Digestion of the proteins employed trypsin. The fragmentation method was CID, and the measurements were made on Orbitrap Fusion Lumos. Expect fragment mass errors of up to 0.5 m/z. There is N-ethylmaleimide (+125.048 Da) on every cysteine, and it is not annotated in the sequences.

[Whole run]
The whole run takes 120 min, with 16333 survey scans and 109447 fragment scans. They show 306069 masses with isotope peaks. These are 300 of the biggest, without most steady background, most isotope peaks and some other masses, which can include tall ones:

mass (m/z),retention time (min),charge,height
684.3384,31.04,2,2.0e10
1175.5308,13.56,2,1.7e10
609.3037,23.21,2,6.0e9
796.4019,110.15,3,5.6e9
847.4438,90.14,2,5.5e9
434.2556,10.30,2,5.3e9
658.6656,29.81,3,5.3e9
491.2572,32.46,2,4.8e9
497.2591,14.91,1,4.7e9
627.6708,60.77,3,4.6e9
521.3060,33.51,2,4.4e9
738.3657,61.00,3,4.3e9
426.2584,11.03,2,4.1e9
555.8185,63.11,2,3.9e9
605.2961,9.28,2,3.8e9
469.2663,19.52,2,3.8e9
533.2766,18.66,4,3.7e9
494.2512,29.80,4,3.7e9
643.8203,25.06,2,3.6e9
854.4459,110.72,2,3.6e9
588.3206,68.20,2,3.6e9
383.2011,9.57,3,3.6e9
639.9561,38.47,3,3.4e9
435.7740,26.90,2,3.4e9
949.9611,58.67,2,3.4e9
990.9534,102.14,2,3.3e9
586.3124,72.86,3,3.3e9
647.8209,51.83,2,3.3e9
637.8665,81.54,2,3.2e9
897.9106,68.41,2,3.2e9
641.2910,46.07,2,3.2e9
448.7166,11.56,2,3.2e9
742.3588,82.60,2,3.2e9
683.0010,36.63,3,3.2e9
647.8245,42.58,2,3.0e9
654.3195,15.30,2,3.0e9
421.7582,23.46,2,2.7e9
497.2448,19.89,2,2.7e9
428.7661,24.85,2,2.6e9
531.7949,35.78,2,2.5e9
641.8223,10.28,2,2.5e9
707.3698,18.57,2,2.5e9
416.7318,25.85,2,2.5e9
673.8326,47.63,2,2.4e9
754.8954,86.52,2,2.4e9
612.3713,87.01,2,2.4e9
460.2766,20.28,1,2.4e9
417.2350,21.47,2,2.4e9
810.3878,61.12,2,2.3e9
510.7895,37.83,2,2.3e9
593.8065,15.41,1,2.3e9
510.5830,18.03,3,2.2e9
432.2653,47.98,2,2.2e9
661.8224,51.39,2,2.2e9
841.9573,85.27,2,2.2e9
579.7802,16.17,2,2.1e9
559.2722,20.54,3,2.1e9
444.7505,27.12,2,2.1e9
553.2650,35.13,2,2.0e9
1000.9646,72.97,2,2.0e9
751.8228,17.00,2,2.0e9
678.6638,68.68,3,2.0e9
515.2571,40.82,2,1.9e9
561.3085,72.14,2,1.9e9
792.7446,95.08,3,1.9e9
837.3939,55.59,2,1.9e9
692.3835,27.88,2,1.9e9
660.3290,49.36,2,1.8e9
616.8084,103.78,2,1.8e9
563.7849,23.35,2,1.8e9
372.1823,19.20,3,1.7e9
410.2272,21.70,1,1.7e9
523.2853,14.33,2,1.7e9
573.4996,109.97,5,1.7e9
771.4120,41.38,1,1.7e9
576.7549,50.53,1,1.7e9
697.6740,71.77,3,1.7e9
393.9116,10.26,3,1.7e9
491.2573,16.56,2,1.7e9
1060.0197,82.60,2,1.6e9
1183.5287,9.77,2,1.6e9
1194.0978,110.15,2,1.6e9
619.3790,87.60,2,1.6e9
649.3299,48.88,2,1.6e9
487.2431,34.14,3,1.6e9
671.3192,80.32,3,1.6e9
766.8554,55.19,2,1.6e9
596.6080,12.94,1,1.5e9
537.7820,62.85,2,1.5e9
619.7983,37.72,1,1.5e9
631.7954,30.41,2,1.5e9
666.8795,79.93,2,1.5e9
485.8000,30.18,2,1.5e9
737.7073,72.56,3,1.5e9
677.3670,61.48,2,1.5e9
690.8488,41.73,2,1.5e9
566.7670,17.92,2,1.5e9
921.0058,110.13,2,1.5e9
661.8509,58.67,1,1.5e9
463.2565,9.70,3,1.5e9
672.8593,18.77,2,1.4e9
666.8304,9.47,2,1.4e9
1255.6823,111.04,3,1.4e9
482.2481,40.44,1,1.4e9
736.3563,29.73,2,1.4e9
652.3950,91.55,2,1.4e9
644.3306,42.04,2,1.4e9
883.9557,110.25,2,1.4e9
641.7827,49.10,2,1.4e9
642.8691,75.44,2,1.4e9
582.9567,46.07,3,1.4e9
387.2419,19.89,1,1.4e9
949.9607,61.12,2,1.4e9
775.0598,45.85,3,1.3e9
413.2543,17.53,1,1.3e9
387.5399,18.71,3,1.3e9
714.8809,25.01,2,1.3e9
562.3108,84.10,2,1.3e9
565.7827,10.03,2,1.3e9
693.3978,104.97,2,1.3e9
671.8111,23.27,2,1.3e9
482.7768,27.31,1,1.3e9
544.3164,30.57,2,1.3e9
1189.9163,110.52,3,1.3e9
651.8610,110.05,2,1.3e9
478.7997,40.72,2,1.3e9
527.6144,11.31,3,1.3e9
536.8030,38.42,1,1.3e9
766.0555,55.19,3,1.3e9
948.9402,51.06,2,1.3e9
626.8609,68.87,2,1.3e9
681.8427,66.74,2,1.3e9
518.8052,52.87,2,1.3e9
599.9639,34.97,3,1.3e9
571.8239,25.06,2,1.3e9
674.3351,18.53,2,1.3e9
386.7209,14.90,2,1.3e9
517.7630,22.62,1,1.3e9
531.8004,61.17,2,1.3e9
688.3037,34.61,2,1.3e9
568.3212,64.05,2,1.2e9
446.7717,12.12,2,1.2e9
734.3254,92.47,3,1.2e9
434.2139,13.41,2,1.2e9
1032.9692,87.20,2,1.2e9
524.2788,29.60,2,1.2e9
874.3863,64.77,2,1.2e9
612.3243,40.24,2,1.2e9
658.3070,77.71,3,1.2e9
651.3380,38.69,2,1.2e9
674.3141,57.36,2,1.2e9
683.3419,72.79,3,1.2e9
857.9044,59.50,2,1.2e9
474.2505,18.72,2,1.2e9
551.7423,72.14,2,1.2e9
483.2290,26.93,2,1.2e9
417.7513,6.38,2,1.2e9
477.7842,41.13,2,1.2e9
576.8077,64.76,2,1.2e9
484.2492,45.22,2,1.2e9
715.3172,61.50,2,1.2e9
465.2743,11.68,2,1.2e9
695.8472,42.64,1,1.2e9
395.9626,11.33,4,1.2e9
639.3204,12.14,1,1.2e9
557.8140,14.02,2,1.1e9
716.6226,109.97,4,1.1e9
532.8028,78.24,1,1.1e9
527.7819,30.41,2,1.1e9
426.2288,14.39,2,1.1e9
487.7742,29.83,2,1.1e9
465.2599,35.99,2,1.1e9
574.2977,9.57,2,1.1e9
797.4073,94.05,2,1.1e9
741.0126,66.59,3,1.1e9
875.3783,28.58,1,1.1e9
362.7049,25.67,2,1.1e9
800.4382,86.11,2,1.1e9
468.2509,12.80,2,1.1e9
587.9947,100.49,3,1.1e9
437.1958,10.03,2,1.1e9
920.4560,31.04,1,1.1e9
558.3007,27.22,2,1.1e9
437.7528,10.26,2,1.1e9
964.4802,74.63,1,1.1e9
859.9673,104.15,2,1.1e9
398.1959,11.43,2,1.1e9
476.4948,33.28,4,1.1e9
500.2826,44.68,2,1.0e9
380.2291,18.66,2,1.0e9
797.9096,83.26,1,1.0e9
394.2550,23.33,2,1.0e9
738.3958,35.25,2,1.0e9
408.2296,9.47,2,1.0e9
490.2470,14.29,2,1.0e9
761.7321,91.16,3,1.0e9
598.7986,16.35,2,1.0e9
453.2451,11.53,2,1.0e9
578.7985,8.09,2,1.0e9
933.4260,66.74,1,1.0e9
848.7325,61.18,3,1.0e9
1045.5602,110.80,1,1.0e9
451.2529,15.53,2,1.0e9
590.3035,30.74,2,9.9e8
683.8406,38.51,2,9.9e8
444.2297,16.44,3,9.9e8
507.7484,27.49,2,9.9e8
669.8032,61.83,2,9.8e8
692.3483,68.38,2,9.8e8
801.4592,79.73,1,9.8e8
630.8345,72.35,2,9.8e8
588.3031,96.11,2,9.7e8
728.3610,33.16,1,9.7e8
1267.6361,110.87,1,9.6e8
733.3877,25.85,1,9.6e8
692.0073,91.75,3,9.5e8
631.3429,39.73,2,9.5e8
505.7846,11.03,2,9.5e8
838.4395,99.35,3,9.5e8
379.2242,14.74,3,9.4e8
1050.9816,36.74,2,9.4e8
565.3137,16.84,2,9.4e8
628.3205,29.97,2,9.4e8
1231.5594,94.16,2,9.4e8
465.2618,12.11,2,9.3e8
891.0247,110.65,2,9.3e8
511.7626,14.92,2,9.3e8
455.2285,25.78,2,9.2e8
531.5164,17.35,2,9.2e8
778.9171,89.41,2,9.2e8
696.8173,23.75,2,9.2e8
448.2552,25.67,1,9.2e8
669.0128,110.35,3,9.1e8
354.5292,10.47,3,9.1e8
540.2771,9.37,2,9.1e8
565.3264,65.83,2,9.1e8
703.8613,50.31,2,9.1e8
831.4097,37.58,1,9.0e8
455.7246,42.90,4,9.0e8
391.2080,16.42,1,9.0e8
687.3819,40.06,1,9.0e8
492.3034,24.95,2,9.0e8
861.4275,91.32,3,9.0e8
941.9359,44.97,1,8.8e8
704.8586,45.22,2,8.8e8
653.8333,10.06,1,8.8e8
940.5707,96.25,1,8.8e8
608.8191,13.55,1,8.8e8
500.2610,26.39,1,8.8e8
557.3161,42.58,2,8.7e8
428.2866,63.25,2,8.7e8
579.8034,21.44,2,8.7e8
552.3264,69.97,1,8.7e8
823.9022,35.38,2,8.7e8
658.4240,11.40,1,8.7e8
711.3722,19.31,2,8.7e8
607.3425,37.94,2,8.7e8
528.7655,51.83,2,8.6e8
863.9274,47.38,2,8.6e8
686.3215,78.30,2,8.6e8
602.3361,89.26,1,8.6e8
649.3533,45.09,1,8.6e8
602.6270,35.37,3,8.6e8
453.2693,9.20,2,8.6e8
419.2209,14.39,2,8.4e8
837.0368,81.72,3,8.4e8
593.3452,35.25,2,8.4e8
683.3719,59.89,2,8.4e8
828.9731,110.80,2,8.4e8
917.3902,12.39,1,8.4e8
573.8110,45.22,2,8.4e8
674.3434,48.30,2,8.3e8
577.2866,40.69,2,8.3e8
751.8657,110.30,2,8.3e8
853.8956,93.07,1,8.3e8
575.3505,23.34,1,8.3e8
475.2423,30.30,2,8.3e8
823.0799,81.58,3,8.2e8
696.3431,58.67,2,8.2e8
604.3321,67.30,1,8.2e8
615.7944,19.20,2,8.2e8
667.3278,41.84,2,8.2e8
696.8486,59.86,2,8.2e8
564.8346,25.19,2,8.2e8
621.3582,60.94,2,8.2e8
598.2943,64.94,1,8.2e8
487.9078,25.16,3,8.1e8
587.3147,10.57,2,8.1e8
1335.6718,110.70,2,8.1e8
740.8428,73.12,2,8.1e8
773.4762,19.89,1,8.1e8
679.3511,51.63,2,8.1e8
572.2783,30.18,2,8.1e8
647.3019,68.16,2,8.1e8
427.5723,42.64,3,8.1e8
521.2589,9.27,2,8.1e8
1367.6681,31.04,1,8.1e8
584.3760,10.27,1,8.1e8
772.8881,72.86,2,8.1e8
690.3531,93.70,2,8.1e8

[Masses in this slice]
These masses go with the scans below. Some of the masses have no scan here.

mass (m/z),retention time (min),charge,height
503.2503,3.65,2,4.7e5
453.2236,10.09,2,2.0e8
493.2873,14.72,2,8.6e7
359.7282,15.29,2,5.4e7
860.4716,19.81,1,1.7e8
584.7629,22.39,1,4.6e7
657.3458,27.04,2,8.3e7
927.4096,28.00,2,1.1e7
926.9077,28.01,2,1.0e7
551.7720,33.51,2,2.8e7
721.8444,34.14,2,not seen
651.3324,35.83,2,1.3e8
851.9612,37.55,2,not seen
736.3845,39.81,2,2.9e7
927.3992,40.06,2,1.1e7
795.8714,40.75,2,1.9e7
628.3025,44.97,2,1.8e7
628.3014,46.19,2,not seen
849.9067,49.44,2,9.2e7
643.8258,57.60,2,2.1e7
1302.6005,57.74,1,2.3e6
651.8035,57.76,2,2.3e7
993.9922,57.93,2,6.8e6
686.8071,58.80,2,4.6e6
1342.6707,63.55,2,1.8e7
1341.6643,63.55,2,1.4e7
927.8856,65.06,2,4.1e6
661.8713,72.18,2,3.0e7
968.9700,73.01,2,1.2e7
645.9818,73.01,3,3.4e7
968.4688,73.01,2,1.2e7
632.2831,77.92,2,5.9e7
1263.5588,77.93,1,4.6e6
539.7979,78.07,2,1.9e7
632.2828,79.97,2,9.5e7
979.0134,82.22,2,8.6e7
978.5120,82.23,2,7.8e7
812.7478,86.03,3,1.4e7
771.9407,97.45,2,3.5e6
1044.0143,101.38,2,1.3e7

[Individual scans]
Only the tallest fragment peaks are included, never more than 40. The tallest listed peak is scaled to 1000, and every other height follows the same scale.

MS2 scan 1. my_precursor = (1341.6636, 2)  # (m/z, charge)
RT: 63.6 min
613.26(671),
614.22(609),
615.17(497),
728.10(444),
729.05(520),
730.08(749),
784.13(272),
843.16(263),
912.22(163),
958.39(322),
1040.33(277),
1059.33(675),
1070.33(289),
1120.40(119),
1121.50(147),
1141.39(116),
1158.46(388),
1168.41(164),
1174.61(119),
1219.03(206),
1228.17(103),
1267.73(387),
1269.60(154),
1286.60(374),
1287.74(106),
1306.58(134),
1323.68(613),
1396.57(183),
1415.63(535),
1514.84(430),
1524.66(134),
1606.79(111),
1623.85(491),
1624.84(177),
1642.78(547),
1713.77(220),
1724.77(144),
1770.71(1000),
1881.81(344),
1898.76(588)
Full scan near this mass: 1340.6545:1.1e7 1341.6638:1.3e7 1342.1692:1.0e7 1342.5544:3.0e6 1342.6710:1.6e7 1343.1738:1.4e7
Peaks accounted for: y7 729.05 | y8 +N 843.16 | y9 +D 958.39 | y10 +T 1059.33 | y11 +V 1158.46 | y12 +Q 1286.60 | y13 +E 1415.63 | y14 +V 1514.84 | y15 +Q 1642.78 | y16 +A 1713.77 | y17 +G 1770.71 | y18 +Q 1898.76 | y20++ +QI 1070.33 | y25++ 1306.58 | b8 784.13 | b9 +Q 912.22 | b11 +GA 1040.33 | b12 +Q 1168.41 | b13 +V 1267.73 | b14 +E 1396.57 | b15 +Q 1524.66 | b16 +V 1623.85 | b17 +T 1724.77 | y12-NH3 1269.60 | b16-NH3 1606.79 | y11-NH3 or y22++ 1141.39 | y12 13C 1287.74 | b16 13C 1624.84
Interpretation: AAEEAAQIQGAQVEQVTDNNGLQAVK (confidence 99%)

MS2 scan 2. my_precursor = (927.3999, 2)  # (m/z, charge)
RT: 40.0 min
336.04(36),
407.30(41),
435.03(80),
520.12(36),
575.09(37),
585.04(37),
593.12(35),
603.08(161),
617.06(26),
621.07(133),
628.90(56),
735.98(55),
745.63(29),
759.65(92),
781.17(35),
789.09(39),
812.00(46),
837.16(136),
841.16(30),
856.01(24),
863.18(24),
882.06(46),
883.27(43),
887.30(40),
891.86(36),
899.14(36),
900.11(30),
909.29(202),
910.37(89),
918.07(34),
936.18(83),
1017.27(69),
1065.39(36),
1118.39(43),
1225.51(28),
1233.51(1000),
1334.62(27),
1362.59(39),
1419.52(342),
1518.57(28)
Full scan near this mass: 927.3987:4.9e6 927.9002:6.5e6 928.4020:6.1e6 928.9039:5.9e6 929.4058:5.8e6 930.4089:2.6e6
Peaks accounted for: y4 520.12 | y6 +SE 735.98 | y7 +T 837.16 | y8 +V 936.18 | y9 +E 1065.39 | y11 +PA 1233.51 | y11++ 617.06 | y12 +E 1362.59 | y13 +G 1419.52 | y14 +V 1518.57 | y14++ 759.65 | y15++ +Y 841.16 | b3 +N[+0.9840]GY 336.04 | b4 +V 435.03 | b6 +GE 621.07 | b8 +PA 789.09 | b10 +EV 1017.27 | b13 +TSE 1334.62 | b6-H2O 603.08 | a6 593.12
Interpretation: N[+0.9840]GYVGEPAEVTSEDEEK (confidence 98%)

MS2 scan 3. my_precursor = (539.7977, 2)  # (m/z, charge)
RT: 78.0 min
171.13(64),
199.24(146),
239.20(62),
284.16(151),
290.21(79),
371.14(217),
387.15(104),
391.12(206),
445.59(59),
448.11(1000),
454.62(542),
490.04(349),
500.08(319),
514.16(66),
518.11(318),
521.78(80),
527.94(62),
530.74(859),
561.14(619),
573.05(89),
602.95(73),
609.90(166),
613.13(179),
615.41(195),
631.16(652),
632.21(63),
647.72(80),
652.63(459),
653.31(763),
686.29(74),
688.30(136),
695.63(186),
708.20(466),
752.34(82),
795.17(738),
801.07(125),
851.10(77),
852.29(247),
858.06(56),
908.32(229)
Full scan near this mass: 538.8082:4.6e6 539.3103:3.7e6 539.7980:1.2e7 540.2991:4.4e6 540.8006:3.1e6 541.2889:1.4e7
Peaks accounted for: y3 +TDR 391.12 | y4 +G 448.11 | y5 +I 561.14 | y6 +F 708.20 | y7 +S 795.17 | y8 +L 908.32 | y8++ 454.62 | b2 +GL 171.13 | b3 +L 284.16 | b4 +S 371.14 | b5 +F 518.11 | b6 +I 631.16 | b7 +G 688.30 | y8-H2O++ 445.59 | b6-H2O 613.13 | parent-H2O++ 530.74 | b6 13C 632.21
Interpretation: GLLSFIGTDR (confidence 99%)

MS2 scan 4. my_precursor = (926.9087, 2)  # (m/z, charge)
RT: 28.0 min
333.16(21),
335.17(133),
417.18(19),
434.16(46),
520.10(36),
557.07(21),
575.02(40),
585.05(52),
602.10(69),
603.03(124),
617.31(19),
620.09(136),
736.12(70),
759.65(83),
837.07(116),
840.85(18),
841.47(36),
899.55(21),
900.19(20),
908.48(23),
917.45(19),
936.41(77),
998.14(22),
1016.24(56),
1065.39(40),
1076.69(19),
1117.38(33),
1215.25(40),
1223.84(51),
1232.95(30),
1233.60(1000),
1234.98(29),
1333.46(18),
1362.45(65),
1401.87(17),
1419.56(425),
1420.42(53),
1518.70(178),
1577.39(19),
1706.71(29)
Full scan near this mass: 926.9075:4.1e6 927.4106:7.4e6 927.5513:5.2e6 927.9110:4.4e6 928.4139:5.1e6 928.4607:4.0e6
Against scan 2, this peptide measures about 0.98 Da lighter. Shared peaks include that scan's y8, y9, y11, y12, y13, y14, y14++ and y15++.
Peaks accounted for: y4 520.10 | y6 +SE 736.12 | y7 +T 837.07 | y8 +V 936.41 | y9 +E 1065.39 | y11 +PA 1233.60 | y12 +E 1362.45 | y13 +G 1419.56 | y14 +V 1518.70 | y14++ 759.65 | y15++ +Y 841.47 | b3 +NGY 335.17 | b4 +V 434.16 | b6 +GE 620.09 | b9 +PAE 917.45 | b10 +V 1016.24 | b11 +T 1117.38 | b13 +SE 1333.46 | b16 +DEE 1706.71 | b4-NH3 417.18 | b6-H2O 602.10 | b6-NH3 603.03 | b9-NH3 900.19 | y13 13C 1420.42
Interpretation: NGYVGEPAEVTSEDEEK (confidence 99%)

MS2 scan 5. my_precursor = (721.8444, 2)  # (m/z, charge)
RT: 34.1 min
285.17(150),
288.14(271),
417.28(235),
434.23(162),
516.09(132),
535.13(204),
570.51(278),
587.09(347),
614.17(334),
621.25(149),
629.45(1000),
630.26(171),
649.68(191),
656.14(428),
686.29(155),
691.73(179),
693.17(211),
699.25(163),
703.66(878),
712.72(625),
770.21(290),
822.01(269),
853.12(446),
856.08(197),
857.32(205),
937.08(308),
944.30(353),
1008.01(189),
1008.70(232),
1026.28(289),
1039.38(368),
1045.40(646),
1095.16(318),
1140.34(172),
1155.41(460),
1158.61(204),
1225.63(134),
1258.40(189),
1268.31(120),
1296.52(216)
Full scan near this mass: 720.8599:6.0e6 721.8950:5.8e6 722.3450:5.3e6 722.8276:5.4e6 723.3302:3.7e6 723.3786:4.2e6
Peaks accounted for: y2 +LR 288.14 | y3 +E 417.28 | y4 +V 516.09 | y5 +A 587.09 | y7 +HE 853.12 | y9 +GE 1039.38 | y10 +T 1140.34 | y11++ +S 614.17 | y12++ +A 649.68 | b9 856.08 | b11 +AV 1026.28 | b12 +E 1155.41 | b13 +L 1268.31 | b4-H2O 285.17 | y6-NH3 or a8 699.25 | parent-H2O++ 712.72
Interpretation: SGASTGEHEAVELR (confidence 99%)

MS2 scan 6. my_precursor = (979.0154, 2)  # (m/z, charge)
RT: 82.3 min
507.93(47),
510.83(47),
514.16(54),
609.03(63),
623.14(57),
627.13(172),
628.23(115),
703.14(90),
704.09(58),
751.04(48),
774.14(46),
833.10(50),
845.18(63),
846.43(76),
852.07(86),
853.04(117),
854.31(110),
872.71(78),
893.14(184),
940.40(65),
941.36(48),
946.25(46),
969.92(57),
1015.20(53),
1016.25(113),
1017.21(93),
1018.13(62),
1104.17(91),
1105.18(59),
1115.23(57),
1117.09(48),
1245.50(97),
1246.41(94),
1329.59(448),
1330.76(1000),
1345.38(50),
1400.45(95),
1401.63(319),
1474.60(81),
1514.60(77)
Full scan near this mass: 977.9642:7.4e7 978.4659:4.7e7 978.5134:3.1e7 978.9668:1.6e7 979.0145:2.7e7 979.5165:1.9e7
Peaks accounted for: y12 1329.59 | y13 +A 1400.45 | b6 627.13 | b8 +PE 853.04 | b6-H2O 609.03
Interpretation: IVTEIAPETGIQVDDIDK with an M+1 precursor (confidence 50%) / AERTGLQNM[+15.9949]ELAPVQRK (confidence 10%) / IVTEIAPETGIQ[+0.9840]VDDIDK (confidence 5%)

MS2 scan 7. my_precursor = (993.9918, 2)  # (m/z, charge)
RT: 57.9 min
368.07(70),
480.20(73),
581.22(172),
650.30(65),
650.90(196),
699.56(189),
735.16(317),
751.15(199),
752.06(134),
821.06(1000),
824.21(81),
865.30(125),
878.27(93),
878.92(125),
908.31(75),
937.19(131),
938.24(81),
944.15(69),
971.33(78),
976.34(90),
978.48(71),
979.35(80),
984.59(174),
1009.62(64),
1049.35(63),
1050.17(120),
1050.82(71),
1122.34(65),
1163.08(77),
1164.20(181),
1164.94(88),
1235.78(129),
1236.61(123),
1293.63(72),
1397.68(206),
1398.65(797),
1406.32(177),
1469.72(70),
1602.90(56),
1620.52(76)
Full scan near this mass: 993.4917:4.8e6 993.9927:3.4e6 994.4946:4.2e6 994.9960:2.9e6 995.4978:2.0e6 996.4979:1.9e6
Peaks accounted for: y4 480.20 | y5 +T 581.22 | y7 +GI 751.15 | y9 +NI 978.48 | y10 +A 1049.35 | y12++ +HN 650.90 | y13 +P 1397.68 | y13++ 699.56 | y14++ +A 735.16 | y16++ +GD 821.06 | y17++ +D 878.92 | y18++ +M 944.15 | b9 937.19 | b11 +AN 1122.34 | b16-NH3 1602.90 | parent-H2O++ 984.59 | b9 13C 938.24
Interpretation: VMDGDAPHNANIGITLGYK with an M+1 precursor (confidence 70%) / VMDGDAPHN[+0.9840]ANIGITLGYK (confidence 25%)

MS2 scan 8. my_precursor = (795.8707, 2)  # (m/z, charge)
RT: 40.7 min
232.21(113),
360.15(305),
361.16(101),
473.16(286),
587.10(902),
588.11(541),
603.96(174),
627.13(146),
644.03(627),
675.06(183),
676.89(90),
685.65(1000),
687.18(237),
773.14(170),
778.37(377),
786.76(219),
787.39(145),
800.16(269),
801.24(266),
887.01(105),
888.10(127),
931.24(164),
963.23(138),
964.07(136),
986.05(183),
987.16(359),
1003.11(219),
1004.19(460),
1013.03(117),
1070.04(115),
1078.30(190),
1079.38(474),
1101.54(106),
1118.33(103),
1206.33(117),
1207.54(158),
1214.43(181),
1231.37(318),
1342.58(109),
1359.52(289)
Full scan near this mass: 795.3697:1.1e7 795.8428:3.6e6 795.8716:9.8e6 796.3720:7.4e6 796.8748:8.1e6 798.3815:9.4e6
Peaks accounted for: y2 +GR 232.21 | y3 +Q 360.15 | y4 +L 473.16 | y6 +VN[+0.9840] 687.18 | y9 +DYN 1079.38 | y10 +Q 1207.54 | y11++ +Y 685.65 | b5 627.13 | b8 +YNV 1003.11 | b9 +N[+0.9840] 1118.33 | b10 +L 1231.37 | b11 +Q 1359.52 | y11-H2O++ 676.89 | b6-NH3 773.14 | b10-NH3 1214.43 | parent-H2O++ 786.76 | y3 13C 361.16
Interpretation: GYYQDYNVN[+0.9840]LQGR (confidence 70%) / GYYQDYN[+0.9840]VNLQGR (confidence 20%)

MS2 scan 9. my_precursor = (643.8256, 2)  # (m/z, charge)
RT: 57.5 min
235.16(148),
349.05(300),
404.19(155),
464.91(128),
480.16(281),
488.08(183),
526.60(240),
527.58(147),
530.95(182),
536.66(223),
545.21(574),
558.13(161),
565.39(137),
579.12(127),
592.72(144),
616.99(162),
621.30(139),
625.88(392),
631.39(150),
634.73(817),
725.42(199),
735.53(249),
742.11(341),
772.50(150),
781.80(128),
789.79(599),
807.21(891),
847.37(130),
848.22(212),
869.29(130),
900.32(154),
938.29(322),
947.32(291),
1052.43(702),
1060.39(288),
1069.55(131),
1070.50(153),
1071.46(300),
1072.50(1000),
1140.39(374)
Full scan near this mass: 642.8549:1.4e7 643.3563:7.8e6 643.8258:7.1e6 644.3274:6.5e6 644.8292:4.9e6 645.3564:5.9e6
Peaks accounted for: y4 488.08 | y5 +G 545.21 | y7 +YV 807.21 | y7++ 404.19 | y8 +M 938.29 | y9 +N 1052.43 | y9++ 526.60 | b2 +AY 235.16 | b3 +N 349.05 | b4 +M 480.16 | b6 +YV 742.11 | b10 1140.39 | parent-H2O++ 634.73
Interpretation: AYNMYVGEVIK (confidence 99%)

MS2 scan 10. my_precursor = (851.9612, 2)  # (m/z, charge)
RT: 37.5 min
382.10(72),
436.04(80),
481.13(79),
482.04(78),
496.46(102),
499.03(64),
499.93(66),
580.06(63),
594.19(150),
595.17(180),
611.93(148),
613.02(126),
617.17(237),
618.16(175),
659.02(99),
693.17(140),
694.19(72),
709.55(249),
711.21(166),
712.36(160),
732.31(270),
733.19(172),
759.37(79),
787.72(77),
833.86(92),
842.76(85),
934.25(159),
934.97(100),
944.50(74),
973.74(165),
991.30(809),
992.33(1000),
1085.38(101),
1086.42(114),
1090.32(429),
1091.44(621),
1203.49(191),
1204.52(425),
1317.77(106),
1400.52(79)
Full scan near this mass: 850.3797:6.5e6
Peaks accounted for: y5 617.17 | y6 +D 732.31 | y8 +SD 934.25 | y9 +G 991.30 | y10 +V 1090.32 | y11 +L 1203.49 | y12++ +L 659.02 | y15++ +GVT 787.72 | b8 711.21 | b12 1085.38 | y13-NH3 1400.52 | b6-H2O 481.13 | b7-H2O 594.19 | b7-NH3 595.17 | b8-H2O 693.17 | b8-H2O 13C 694.19
Interpretation: AGGVTLLVGSDDTNVRK with an M+1 precursor (confidence 99%)

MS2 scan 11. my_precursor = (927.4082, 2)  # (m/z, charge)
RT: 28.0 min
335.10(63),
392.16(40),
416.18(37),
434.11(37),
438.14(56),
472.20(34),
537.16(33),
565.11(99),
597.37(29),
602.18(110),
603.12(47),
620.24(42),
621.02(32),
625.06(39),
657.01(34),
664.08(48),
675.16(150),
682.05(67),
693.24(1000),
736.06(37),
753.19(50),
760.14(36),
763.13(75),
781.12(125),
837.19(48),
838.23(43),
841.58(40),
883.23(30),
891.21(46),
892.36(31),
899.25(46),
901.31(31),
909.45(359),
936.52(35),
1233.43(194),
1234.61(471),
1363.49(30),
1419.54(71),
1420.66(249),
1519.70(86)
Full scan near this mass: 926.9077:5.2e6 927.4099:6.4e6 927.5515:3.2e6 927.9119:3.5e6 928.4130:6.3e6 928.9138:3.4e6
Peaks accounted for: y7 837.19 | y11 1233.43 | y13 +GE 1419.54 | b3 +NGY 335.10 | b4 +V 434.11 | b6 +GE 620.24 | b4-H2O 416.18 | b6-H2O 602.18 | b9-H2O 899.25 | a14 1420.66
Interpretation: NGYVGEPAEVTSEDEEK with an M+1 precursor (confidence 99%)

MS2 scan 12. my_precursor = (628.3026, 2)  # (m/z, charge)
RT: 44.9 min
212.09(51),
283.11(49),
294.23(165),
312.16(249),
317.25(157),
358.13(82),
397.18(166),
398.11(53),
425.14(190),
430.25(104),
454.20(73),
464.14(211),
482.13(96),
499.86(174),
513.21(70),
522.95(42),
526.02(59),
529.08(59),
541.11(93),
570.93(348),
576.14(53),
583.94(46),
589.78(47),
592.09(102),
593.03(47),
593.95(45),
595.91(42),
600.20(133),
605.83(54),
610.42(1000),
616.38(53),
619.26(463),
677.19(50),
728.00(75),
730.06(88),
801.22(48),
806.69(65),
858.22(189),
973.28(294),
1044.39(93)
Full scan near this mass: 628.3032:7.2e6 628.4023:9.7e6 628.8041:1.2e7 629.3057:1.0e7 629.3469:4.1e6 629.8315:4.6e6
Peaks accounted for: y5 730.06 | y6 +A 801.22 | y7 +G 858.22 | y8 +D 973.28 | y9 +A 1044.39 | y10++ +P 570.93 | b2 +NP 212.09 | b3 +A 283.11 | b6 +DGA 526.02 | parent-H2O++ 619.26
Interpretation: NPADGACLLEK (confidence 99%)

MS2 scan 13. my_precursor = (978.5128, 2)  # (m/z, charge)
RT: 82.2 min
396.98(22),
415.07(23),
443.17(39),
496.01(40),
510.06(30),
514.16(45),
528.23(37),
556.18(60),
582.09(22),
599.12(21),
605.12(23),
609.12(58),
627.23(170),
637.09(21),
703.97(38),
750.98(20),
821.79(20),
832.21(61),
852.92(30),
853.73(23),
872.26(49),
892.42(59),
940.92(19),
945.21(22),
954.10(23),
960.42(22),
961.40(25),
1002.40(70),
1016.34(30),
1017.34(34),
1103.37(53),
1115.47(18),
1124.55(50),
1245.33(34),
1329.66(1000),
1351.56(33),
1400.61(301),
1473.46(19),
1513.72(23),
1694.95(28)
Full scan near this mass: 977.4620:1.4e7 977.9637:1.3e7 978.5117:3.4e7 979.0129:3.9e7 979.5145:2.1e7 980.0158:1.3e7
Peaks accounted for: y5 605.12 | y7 +QV 832.21 | y8 +I 945.21 | y9 +G 1002.40 | y10 +T 1103.37 | y12 +PE 1329.66 | y13 +A 1400.61 | y14 +I 1513.72 | y16++ +TE 872.26 | b4 443.17 | b5 +I 556.18 | b6 +A 627.23 | b11 1124.55 | b13 +QV 1351.56 | b16 +DDI 1694.95 | b6-H2O 609.12 | a4 415.07 | a5 528.23 | a6 599.12
Interpretation: IVTEIAPETGIQVDDIDK (confidence 99%)

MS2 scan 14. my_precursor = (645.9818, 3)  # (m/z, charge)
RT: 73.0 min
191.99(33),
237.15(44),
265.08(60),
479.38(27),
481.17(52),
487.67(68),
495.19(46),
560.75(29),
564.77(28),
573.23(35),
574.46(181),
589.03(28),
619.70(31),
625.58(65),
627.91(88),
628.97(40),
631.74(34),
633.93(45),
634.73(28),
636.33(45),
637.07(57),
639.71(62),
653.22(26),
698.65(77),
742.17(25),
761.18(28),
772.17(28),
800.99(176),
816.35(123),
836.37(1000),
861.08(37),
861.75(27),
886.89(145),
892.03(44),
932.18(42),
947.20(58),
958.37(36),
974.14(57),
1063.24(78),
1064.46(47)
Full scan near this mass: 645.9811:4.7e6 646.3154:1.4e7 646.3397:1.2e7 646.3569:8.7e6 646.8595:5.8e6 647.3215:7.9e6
Peaks accounted for: y5 653.22 | y6 +Y 816.35 | y13++ 800.99 | y14++ +A 836.37 | b2 +YT 265.08 | b9++ 495.19 | b10++ +M 560.75 | y5-NH3 636.33 | a2 237.15
Interpretation: YTAGFVHNVMYETYLK (confidence 99%)

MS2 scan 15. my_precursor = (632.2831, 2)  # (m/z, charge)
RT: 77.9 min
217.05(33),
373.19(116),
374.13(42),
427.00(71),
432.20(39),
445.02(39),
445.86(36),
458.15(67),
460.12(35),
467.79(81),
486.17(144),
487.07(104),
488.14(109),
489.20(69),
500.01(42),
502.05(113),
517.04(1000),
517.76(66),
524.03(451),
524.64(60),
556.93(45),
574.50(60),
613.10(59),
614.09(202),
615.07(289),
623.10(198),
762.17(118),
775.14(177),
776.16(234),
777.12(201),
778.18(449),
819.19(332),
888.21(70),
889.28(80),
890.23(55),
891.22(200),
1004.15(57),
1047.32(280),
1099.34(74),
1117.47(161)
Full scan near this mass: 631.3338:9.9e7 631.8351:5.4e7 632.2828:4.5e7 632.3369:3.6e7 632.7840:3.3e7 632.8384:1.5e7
Peaks accounted for: y3 +LLK 373.19 | y7 819.19 | y8 +C 1047.32 | y8++ 524.03 | b2 +DT 217.05 | b3 +C 445.02 | b4 +G 502.05 | b7 +MEE 891.22 | b8 +L 1004.15 | b9 +L 1117.47 | b3-H2O 427.00 | b5-H2O 615.07 | b9-H2O 1099.34 | b6 or y6 762.17 | parent-H2O++ 623.10 | y3 13C 374.13
Interpretation: DTCGMEELLK (confidence 99%)

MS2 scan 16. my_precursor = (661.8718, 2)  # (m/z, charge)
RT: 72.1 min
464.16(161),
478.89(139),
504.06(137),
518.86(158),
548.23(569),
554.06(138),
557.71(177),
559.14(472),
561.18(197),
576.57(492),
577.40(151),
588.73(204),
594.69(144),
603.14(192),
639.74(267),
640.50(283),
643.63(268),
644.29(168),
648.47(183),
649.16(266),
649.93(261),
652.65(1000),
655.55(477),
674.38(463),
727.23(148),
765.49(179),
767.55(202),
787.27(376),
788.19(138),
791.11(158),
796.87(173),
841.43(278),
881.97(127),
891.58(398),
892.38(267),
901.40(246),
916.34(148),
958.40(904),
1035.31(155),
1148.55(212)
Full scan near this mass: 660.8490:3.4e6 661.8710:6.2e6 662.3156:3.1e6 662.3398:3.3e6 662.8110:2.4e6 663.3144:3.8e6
Peaks accounted for: y5 603.14 | y6 +A 674.38 | y7 +L 787.27 | y8 +N 901.40 | y9 +G 958.40 | y10++ +H 548.23 | y11++ +G 576.57 | b7 649.16 | b9 +AA 791.11 | b11 +ML 1035.31 | b12 +L 1148.55 | parent-H2O++ 652.65 | y7 13C 788.19
Interpretation: GIGHGNLAAMLLR (confidence 99%)

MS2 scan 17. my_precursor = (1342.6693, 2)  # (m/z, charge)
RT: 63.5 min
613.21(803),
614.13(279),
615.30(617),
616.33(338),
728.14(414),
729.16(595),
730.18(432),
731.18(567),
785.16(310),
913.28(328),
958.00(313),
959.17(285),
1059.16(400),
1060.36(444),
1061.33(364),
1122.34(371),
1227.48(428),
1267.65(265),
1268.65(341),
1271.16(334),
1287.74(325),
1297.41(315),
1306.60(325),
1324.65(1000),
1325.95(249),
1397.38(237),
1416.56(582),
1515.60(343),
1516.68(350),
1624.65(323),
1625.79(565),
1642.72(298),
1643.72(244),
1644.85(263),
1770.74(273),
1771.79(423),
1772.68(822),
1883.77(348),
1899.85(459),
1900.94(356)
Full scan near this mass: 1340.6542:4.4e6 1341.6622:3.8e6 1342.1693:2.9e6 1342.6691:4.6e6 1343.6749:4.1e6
Peaks accounted for: y6 615.30 | y10 1060.36 | y13 +EQV 1416.56 | y14 +V 1515.60 | y15 +Q 1643.72 | y17 +GA 1771.79 | y18 +Q 1899.85 | y24++ 1271.16 | y25++ +A 1306.60 | b13 1267.65 | y10 13C 1061.33 | y14 13C 1516.68 | y15 13C 1644.85 | y18 13C 1900.94
Interpretation: AAEEAAQIQGAQVEQVTDNN[+0.9840]GLQAVK with an M+1 precursor (confidence 45%) / AAEEAAQIQGAQVEQ[+0.9840]VTDNNGLQAVK with an M+1 precursor (confidence 15%) / AAEEAAQIQGAQVEQVTDN[+0.9840]NGLQAVK with an M+1 precursor (confidence 10%)

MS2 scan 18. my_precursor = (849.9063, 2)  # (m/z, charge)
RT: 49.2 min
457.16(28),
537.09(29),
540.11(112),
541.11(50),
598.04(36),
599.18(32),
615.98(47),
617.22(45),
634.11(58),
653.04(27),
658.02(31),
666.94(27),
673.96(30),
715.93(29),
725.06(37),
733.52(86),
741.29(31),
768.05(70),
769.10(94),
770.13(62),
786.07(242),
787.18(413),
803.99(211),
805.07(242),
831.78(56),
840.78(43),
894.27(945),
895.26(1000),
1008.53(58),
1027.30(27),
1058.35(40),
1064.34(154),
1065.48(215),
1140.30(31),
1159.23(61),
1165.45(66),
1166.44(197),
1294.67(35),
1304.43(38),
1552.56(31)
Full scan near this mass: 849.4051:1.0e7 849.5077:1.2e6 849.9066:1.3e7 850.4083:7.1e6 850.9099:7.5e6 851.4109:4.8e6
Peaks accounted for: y4 540.11 | y8 894.27 | y10 +GL 1064.34 | y11 +T 1165.45 | y14++ +DGQ 733.52 | b6 634.11 | b6-H2O 615.98 | b7-NH3 673.96 | b8-H2O 786.07 | b8-NH3 787.18 | b11-H2O 1027.30 | b12-H2O 1140.30 | b13-NH3 1304.43 | y4 13C 541.11
Interpretation: TMDGQTGLPGSIYTEK with an M+1 precursor (confidence 90%)

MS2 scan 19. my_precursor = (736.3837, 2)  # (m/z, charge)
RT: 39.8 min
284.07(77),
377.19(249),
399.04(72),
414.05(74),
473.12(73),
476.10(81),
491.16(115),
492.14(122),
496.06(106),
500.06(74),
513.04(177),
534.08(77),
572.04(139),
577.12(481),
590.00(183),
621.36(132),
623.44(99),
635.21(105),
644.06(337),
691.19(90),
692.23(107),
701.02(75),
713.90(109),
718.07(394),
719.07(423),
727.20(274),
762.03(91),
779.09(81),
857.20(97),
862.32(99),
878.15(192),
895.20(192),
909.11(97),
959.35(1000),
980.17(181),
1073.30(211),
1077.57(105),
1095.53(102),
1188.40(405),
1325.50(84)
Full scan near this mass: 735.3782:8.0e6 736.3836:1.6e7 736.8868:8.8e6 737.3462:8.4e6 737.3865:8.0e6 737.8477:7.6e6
Peaks accounted for: y3 +TEK 377.19 | y4 +V 476.10 | y5 +T 577.12 | y8 +EGV 862.32 | y9 +P 959.35 | y10 +N 1073.30 | y11 +D 1188.40 | y12++ +V 644.06 | y13++ +L 701.02 | b3 +ALV 284.07 | b4 +D 399.04 | b5 +N 513.04 | b9 895.20 | b11 +TV 1095.53 | b13 +TE 1325.50 | y12-H2O++ 635.21 | b5-NH3 496.06 | b8-NH3 779.09 | b9-NH3 878.15 | b11-H2O 1077.57 | parent-H2O++ 727.20
Interpretation: ALVDNPEGVTVTEK (confidence 99%)

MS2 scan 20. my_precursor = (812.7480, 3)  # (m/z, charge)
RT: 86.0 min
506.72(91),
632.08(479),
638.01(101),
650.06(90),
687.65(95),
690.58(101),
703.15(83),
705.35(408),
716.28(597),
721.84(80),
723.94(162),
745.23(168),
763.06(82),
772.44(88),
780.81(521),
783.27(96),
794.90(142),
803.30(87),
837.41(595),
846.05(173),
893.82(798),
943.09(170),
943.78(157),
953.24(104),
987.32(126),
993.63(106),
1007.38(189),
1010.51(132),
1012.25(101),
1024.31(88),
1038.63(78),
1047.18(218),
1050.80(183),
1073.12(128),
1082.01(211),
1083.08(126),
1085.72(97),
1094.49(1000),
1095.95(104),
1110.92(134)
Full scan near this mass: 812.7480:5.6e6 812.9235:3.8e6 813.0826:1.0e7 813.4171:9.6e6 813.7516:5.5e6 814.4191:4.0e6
Peaks accounted for: y13++ 716.28 | y14++ +E 780.81 | y15++ +I 837.41 | y16++ +L 893.82 | y17++ +V 943.78 | y20++ +SSQ 1094.49 | b20++ 1095.95
Interpretation: TFSSQVLIEGNTFPTVQHGFAR (confidence 99%)

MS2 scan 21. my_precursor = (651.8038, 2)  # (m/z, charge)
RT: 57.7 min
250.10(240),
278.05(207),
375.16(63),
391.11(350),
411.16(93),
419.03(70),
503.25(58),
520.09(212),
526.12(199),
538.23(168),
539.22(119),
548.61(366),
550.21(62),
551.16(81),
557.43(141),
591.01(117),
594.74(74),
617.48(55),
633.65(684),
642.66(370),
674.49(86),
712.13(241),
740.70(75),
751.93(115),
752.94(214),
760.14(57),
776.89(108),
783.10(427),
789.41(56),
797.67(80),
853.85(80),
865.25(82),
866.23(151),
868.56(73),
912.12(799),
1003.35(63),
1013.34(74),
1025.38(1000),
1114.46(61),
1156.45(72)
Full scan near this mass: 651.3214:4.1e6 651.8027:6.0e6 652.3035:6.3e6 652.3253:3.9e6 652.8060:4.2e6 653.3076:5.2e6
Peaks accounted for: y3 +TYK 411.16 | y4 +D 526.12 | y5 +W 712.13 | y6 +A 783.10 | y7 +E 912.12 | y8 +L 1025.38 | y9++ +Y 594.74 | b2 +NY 278.05 | b3 +L 391.11 | b4 +E 520.09 | b5 +A 591.01 | b9 1156.45 | b4-NH3 503.25 | b6-NH3 760.14 | a2 250.10 | parent-H2O++ 642.66
Interpretation: NYLEAWDTYK (confidence 99%)

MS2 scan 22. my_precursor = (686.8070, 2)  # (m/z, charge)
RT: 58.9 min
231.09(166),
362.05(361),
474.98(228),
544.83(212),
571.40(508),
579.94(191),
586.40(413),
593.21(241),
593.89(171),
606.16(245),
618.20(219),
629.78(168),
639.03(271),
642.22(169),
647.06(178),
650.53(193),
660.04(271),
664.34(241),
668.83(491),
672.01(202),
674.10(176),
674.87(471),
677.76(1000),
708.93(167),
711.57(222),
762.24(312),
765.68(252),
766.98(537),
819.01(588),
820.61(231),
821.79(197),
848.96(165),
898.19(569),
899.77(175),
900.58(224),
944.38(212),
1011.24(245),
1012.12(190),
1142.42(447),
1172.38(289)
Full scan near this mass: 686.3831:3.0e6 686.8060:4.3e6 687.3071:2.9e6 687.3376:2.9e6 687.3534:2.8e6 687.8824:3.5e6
Peaks accounted for: y5 639.03 | y6 +Q 766.98 | y7 +M 898.19 | y8 +L 1011.24 | y9 +M 1142.42 | y9++ 571.40 | b2 +MV 231.09 | b3 +M 362.05 | b4 +L 474.98 | b5 +M 606.16 | b7 +QD 848.96 | parent-H2O++ 677.76
Interpretation: MVMLMQDYADR (confidence 99%)

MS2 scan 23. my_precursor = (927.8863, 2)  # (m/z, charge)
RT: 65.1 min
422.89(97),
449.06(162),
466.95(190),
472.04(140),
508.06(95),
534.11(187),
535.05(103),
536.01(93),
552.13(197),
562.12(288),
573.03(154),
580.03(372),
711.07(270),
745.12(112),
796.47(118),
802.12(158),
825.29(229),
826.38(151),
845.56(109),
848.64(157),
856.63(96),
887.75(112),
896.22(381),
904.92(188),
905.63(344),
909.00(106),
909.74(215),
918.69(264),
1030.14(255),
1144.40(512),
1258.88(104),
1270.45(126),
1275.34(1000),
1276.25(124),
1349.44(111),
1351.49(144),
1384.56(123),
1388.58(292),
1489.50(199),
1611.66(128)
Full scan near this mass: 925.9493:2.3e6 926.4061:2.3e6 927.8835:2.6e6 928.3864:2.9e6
Peaks accounted for: y3 +CPK 472.04 | y4 +T 573.03 | y6 +TQ 802.12 | y7 +C 1030.14 | y8 +N 1144.40 | y9 +M 1275.34 | y10 +I 1388.58 | y11 +T 1489.50 | y11++ 745.12 | b3 +CHT 466.95 | b4 +I 580.03 | b5 +M 711.07 | b6 +N 825.29 | b11 1611.66 | b3-H2O 449.06 | b4-H2O 562.12 | a4 552.13 | parent-H2O++ 918.69 | b6 13C 826.38 | y9 13C 1276.25
Interpretation: CHTIMNCTQTCPK (confidence 99%)

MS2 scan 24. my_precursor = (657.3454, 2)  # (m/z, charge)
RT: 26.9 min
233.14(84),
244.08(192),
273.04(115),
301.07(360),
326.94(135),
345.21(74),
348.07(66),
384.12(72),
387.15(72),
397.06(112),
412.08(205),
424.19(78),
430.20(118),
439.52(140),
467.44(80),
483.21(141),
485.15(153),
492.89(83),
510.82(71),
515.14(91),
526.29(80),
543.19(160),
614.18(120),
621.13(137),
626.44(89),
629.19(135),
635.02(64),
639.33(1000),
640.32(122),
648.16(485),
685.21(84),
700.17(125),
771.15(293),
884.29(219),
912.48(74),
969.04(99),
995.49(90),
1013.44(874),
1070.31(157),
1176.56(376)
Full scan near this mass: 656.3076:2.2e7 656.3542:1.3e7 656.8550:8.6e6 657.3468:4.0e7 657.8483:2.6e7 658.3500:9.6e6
Peaks accounted for: y2 +PK 244.08 | y3 +T 345.21 | y5 +IG 515.14 | y6 +N 629.19 | y7 +A 700.17 | y8 +A 771.15 | y9 +L 884.29 | y10 +E 1013.44 | y11 +Y 1176.56 | b2 +HY 301.07 | b3 +E 430.20 | b4 +L 543.19 | b5 +A 614.18 | b6 +A 685.21 | b8 +NI 912.48 | b9++ +G 485.15 | b10 +T 1070.31 | y3-H2O 326.94 | y4-H2O 384.12 | y10-H2O 995.49 | b3-H2O 412.08 | a2 273.04 | parent-H2O++ 648.16
Interpretation: HYELAANIGTPK (confidence 99%)

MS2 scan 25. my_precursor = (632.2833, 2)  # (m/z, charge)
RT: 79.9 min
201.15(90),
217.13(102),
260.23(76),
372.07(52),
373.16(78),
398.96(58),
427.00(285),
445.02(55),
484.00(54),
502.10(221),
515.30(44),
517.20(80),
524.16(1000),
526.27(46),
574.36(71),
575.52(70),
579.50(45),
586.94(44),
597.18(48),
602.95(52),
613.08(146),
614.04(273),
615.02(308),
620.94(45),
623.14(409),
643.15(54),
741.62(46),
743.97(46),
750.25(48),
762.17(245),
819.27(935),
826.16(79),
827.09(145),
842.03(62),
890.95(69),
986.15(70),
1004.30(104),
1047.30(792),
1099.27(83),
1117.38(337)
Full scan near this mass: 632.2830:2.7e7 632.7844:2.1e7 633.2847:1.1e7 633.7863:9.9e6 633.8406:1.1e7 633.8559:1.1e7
Same precursor as scan 15, but 2 min later. The peaks in common include that scan's b2, b3, b8, b9, y3, y7, y8 and y8++.
Peaks accounted for: y2 +LK 260.23 | y3 +L 373.16 | y7 819.27 | y8 +C 1047.30 | y8++ 524.16 | b2 +DT 217.13 | b3 +C 445.02 | b8 1004.30 | b9 +L 1117.38 | b3-H2O 427.00 | b4-H2O 484.00 | b5-H2O 615.02 | b8-H2O 986.15 | b9-H2O 1099.27 | b4 or y4 502.10 | b6 or y6 762.17 | parent-H2O++ 623.14
Interpretation: DTCGMEELLK (confidence 99%)

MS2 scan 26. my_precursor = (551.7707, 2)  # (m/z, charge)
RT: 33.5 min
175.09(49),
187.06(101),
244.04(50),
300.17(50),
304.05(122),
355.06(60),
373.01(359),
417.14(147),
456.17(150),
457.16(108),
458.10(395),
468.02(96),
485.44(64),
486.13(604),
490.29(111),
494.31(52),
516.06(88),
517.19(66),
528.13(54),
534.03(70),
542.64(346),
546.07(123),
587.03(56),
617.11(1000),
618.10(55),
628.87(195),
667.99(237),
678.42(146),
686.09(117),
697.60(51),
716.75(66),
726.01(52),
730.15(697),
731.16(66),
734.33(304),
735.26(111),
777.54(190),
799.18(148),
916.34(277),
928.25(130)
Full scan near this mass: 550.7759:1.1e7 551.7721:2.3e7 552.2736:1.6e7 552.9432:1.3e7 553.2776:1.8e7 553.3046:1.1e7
Peaks accounted for: y1 +R 175.09 | y2 +E 304.05 | y3 +I 417.14 | y5 +EA 617.11 | y6 +L 730.15 | b2 +NE 244.04 | b3 +E 373.01 | b4 +L 486.13 | b6 +EA 686.09 | b7 +I 799.18 | b8 +E 928.25 | y5-H2O++ 300.17 | b3-H2O 355.06 | b4-H2O 468.02 | b6-H2O 667.99 | a5 587.03 | parent-H2O++ 542.64 | y5 13C 618.10 | y6 13C 731.16
Interpretation: NEELEAIER (confidence 85%)

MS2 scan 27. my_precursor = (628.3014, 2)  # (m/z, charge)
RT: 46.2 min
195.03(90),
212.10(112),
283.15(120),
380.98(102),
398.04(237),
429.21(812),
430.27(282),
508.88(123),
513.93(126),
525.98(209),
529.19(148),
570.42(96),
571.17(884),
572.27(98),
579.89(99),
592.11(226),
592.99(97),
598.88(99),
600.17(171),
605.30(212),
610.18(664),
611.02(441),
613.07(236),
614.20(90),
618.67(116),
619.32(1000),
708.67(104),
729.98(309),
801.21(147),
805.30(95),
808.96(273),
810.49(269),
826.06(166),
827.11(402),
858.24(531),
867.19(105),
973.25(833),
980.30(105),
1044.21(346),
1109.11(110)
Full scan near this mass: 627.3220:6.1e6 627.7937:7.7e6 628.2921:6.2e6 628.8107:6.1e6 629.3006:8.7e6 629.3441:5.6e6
The same precursor as scan 12. The peaks in common include scan 12's b3, b6, y5, y6, y7, y8, y9 and y10++.
Peaks accounted for: y5 729.98 | y6 +A 801.21 | y7 +G 858.24 | y8 +D 973.25 | y9 +A 1044.21 | y10++ +P 571.17 | b2 +NP 212.10 | b3 +A 283.15 | b4 +D 398.04 | b6 +GA 525.98 | b8 +CL 867.19 | b9 +L 980.30 | b10 +E 1109.11 | b2-NH3 195.03 | b4-NH3 380.98 | b6-NH3 508.88 | parent-H2O++ 619.32
Interpretation: NPADGACLLEK (confidence 99%)

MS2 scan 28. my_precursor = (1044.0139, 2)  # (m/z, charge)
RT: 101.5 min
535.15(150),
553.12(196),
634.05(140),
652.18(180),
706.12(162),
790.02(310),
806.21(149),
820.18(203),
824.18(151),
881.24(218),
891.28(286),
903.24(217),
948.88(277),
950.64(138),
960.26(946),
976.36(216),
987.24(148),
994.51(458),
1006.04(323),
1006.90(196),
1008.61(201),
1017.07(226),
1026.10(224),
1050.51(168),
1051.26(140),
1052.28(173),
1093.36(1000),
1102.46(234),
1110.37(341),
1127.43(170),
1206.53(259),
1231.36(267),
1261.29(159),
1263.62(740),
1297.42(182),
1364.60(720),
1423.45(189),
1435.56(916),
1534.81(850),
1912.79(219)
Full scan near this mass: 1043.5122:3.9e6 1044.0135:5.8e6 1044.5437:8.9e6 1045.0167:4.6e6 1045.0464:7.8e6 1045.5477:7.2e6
Peaks accounted for: y7 790.02 | y8 +I 903.24 | y9 +G 960.26 | y11 +AA 1102.46 | y12 +E 1231.36 | y19++ 987.24 | b11 1127.43 | b13 +GI 1297.42 | b19 1912.79 | b11-NH3 1110.37
Interpretation: NTGILDELEAAGIQDGDTVR (confidence 90%)

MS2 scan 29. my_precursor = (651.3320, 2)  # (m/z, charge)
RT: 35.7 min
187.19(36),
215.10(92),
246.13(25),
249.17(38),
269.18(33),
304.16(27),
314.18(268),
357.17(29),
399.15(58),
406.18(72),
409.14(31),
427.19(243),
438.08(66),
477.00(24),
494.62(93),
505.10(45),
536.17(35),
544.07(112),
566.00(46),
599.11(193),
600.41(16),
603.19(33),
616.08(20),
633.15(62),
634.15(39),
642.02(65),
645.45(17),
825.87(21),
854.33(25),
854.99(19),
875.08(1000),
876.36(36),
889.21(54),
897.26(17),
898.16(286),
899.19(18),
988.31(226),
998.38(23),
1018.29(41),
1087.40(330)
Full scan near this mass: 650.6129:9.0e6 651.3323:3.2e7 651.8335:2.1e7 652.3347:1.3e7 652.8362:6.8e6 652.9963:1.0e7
Peaks accounted for: y2 +ER 304.16 | y7 875.08 | y7++ 438.08 | y8 +L 988.31 | y8++ 494.62 | y9 +V 1087.40 | y9++ 544.07 | b2 +TI 215.10 | b3 +V 314.18 | b4 +L 427.19 | b9 998.38 | b4-H2O 409.14 | a2 187.19 | a4 399.15
Interpretation: TIVLPETEDER (confidence 85%)

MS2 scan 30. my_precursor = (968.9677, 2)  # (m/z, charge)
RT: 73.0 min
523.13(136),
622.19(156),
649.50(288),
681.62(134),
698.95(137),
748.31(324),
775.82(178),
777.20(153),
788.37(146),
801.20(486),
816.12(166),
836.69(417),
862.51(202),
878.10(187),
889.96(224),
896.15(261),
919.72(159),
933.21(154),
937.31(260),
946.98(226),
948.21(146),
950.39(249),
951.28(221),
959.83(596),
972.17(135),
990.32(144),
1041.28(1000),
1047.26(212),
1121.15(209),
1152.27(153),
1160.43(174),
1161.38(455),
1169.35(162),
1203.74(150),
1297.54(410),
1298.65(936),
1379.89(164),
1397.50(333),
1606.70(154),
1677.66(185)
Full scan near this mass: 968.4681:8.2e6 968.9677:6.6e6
Compared with scan 14, the neutral mass is about 1.00 Da heavier. Shared peaks include that scan's y6, y13++ and y14++.
Peaks accounted for: y6 816.12 | y9 +N[+0.9840]VM 1161.38 | y10 +H 1298.65 | y11 +V 1397.50 | y13++ +GF 801.20 | y14++ +A 836.69 | b9 990.32 | b10 +M 1121.15 | b14 1677.66 | b9-H2O 972.17 | a7 748.31 | parent-H2O++ 959.83
Interpretation: YTAGFVHN[+0.9840]VMYETYLK (confidence 60%) / YTAGFVHNVMYETYLK with an M+1 precursor (confidence 25%)

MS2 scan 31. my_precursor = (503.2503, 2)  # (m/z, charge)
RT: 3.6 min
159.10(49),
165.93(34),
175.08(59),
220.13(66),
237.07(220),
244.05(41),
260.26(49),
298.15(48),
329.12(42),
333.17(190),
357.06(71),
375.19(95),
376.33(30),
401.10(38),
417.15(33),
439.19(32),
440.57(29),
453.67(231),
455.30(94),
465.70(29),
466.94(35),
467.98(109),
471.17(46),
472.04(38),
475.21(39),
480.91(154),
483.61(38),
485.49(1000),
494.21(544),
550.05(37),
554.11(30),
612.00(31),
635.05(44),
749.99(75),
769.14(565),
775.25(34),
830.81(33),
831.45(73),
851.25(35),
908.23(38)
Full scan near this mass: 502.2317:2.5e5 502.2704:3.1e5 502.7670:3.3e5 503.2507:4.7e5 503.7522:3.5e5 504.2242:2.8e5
Peaks accounted for: y1 +R 175.08 | y4 +MFT 554.11 | y7 +GSA 769.14 | y8++ +H 453.67 | b2 +VH 237.07 | b8 831.45 | parent-H2O++ 494.21
Interpretation: VHGSAMFTR (confidence 98%)

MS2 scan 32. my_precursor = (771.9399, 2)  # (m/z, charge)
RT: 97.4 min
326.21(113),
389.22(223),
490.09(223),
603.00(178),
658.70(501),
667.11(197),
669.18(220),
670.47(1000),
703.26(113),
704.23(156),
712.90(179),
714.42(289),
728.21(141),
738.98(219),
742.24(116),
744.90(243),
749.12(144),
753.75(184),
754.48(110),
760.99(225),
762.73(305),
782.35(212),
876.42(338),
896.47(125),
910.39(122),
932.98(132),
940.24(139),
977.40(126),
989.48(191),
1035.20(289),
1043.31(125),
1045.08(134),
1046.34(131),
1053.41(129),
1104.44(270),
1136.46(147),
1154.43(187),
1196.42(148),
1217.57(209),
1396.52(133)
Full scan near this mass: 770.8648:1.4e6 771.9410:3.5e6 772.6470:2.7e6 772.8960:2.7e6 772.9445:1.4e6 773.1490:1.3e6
Peaks accounted for: y3 +NQK 389.22 | y4 +T 490.09 | y5 +L 603.00 | y6 +T 704.23 | y8 +DG 876.42 | y9 +L 989.48 | y10 +D 1104.44 | y11 +L 1217.57 | y12++ +V 658.70 | b3 +LLV 326.21 | b6 +LDL 667.11 | b7 +D 782.35 | b9 +GT 940.24 | b10 +L 1053.41 | b11 +T 1154.43 | b13 +NQ 1396.52 | b11-H2O 1136.46 | parent-H2O++ 762.73
Interpretation: LLVLDLDGTLTNQK (confidence 99%)

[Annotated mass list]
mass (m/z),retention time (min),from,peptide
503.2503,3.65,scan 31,VHGSAMFTR
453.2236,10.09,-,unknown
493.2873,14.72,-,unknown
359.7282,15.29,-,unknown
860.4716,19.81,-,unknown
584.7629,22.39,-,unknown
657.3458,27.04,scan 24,HYELAANIGTPK
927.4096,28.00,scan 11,NGYVGEPAEVTSEDEEK with an M+1 precursor
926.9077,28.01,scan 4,NGYVGEPAEVTSEDEEK
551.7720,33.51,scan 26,NEELEAIER
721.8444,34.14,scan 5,SGASTGEHEAVELR
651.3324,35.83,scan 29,TIVLPETEDER
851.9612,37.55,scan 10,AGGVTLLVGSDDTNVRK with an M+1 precursor
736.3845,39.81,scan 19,ALVDNPEGVTVTEK
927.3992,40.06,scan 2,N[+0.9840]GYVGEPAEVTSEDEEK
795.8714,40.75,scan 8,GYYQDYNVN[+0.9840]LQGR (uncertain)
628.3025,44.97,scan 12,NPADGACLLEK
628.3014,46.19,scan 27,NPADGACLLEK
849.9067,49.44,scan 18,TMDGQTGLPGSIYTEK with an M+1 precursor
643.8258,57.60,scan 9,AYNMYVGEVIK
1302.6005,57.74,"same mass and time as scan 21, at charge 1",NYLEAWDTYK
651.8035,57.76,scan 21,NYLEAWDTYK
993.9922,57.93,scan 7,VMDGDAPHNANIGITLGYK with an M+1 precursor (uncertain)
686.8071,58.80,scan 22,MVMLMQDYADR
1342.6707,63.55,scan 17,AAEEAAQIQGAQVEQVTDNN[+0.9840]GLQAVK with an M+1 precursor (only a guess)
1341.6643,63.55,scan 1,AAEEAAQIQGAQVEQVTDNNGLQAVK
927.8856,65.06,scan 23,CHTIMNCTQTCPK
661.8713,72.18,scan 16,GIGHGNLAAMLLR
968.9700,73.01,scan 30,YTAGFVHN[+0.9840]VMYETYLK (uncertain)
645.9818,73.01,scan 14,YTAGFVHNVMYETYLK
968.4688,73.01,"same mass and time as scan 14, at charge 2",YTAGFVHNVMYETYLK
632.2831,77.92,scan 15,DTCGMEELLK
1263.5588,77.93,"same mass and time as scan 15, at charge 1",DTCGMEELLK
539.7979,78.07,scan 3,GLLSFIGTDR
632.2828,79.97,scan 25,DTCGMEELLK
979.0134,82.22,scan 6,IVTEIAPETGIQVDDIDK with an M+1 precursor (only a guess)
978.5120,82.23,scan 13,IVTEIAPETGIQVDDIDK
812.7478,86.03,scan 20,TFSSQVLIEGNTFPTVQHGFAR
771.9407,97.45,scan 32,LLVLDLDGTLTNQK
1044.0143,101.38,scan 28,NTGILDELEAAGIQDGDTVR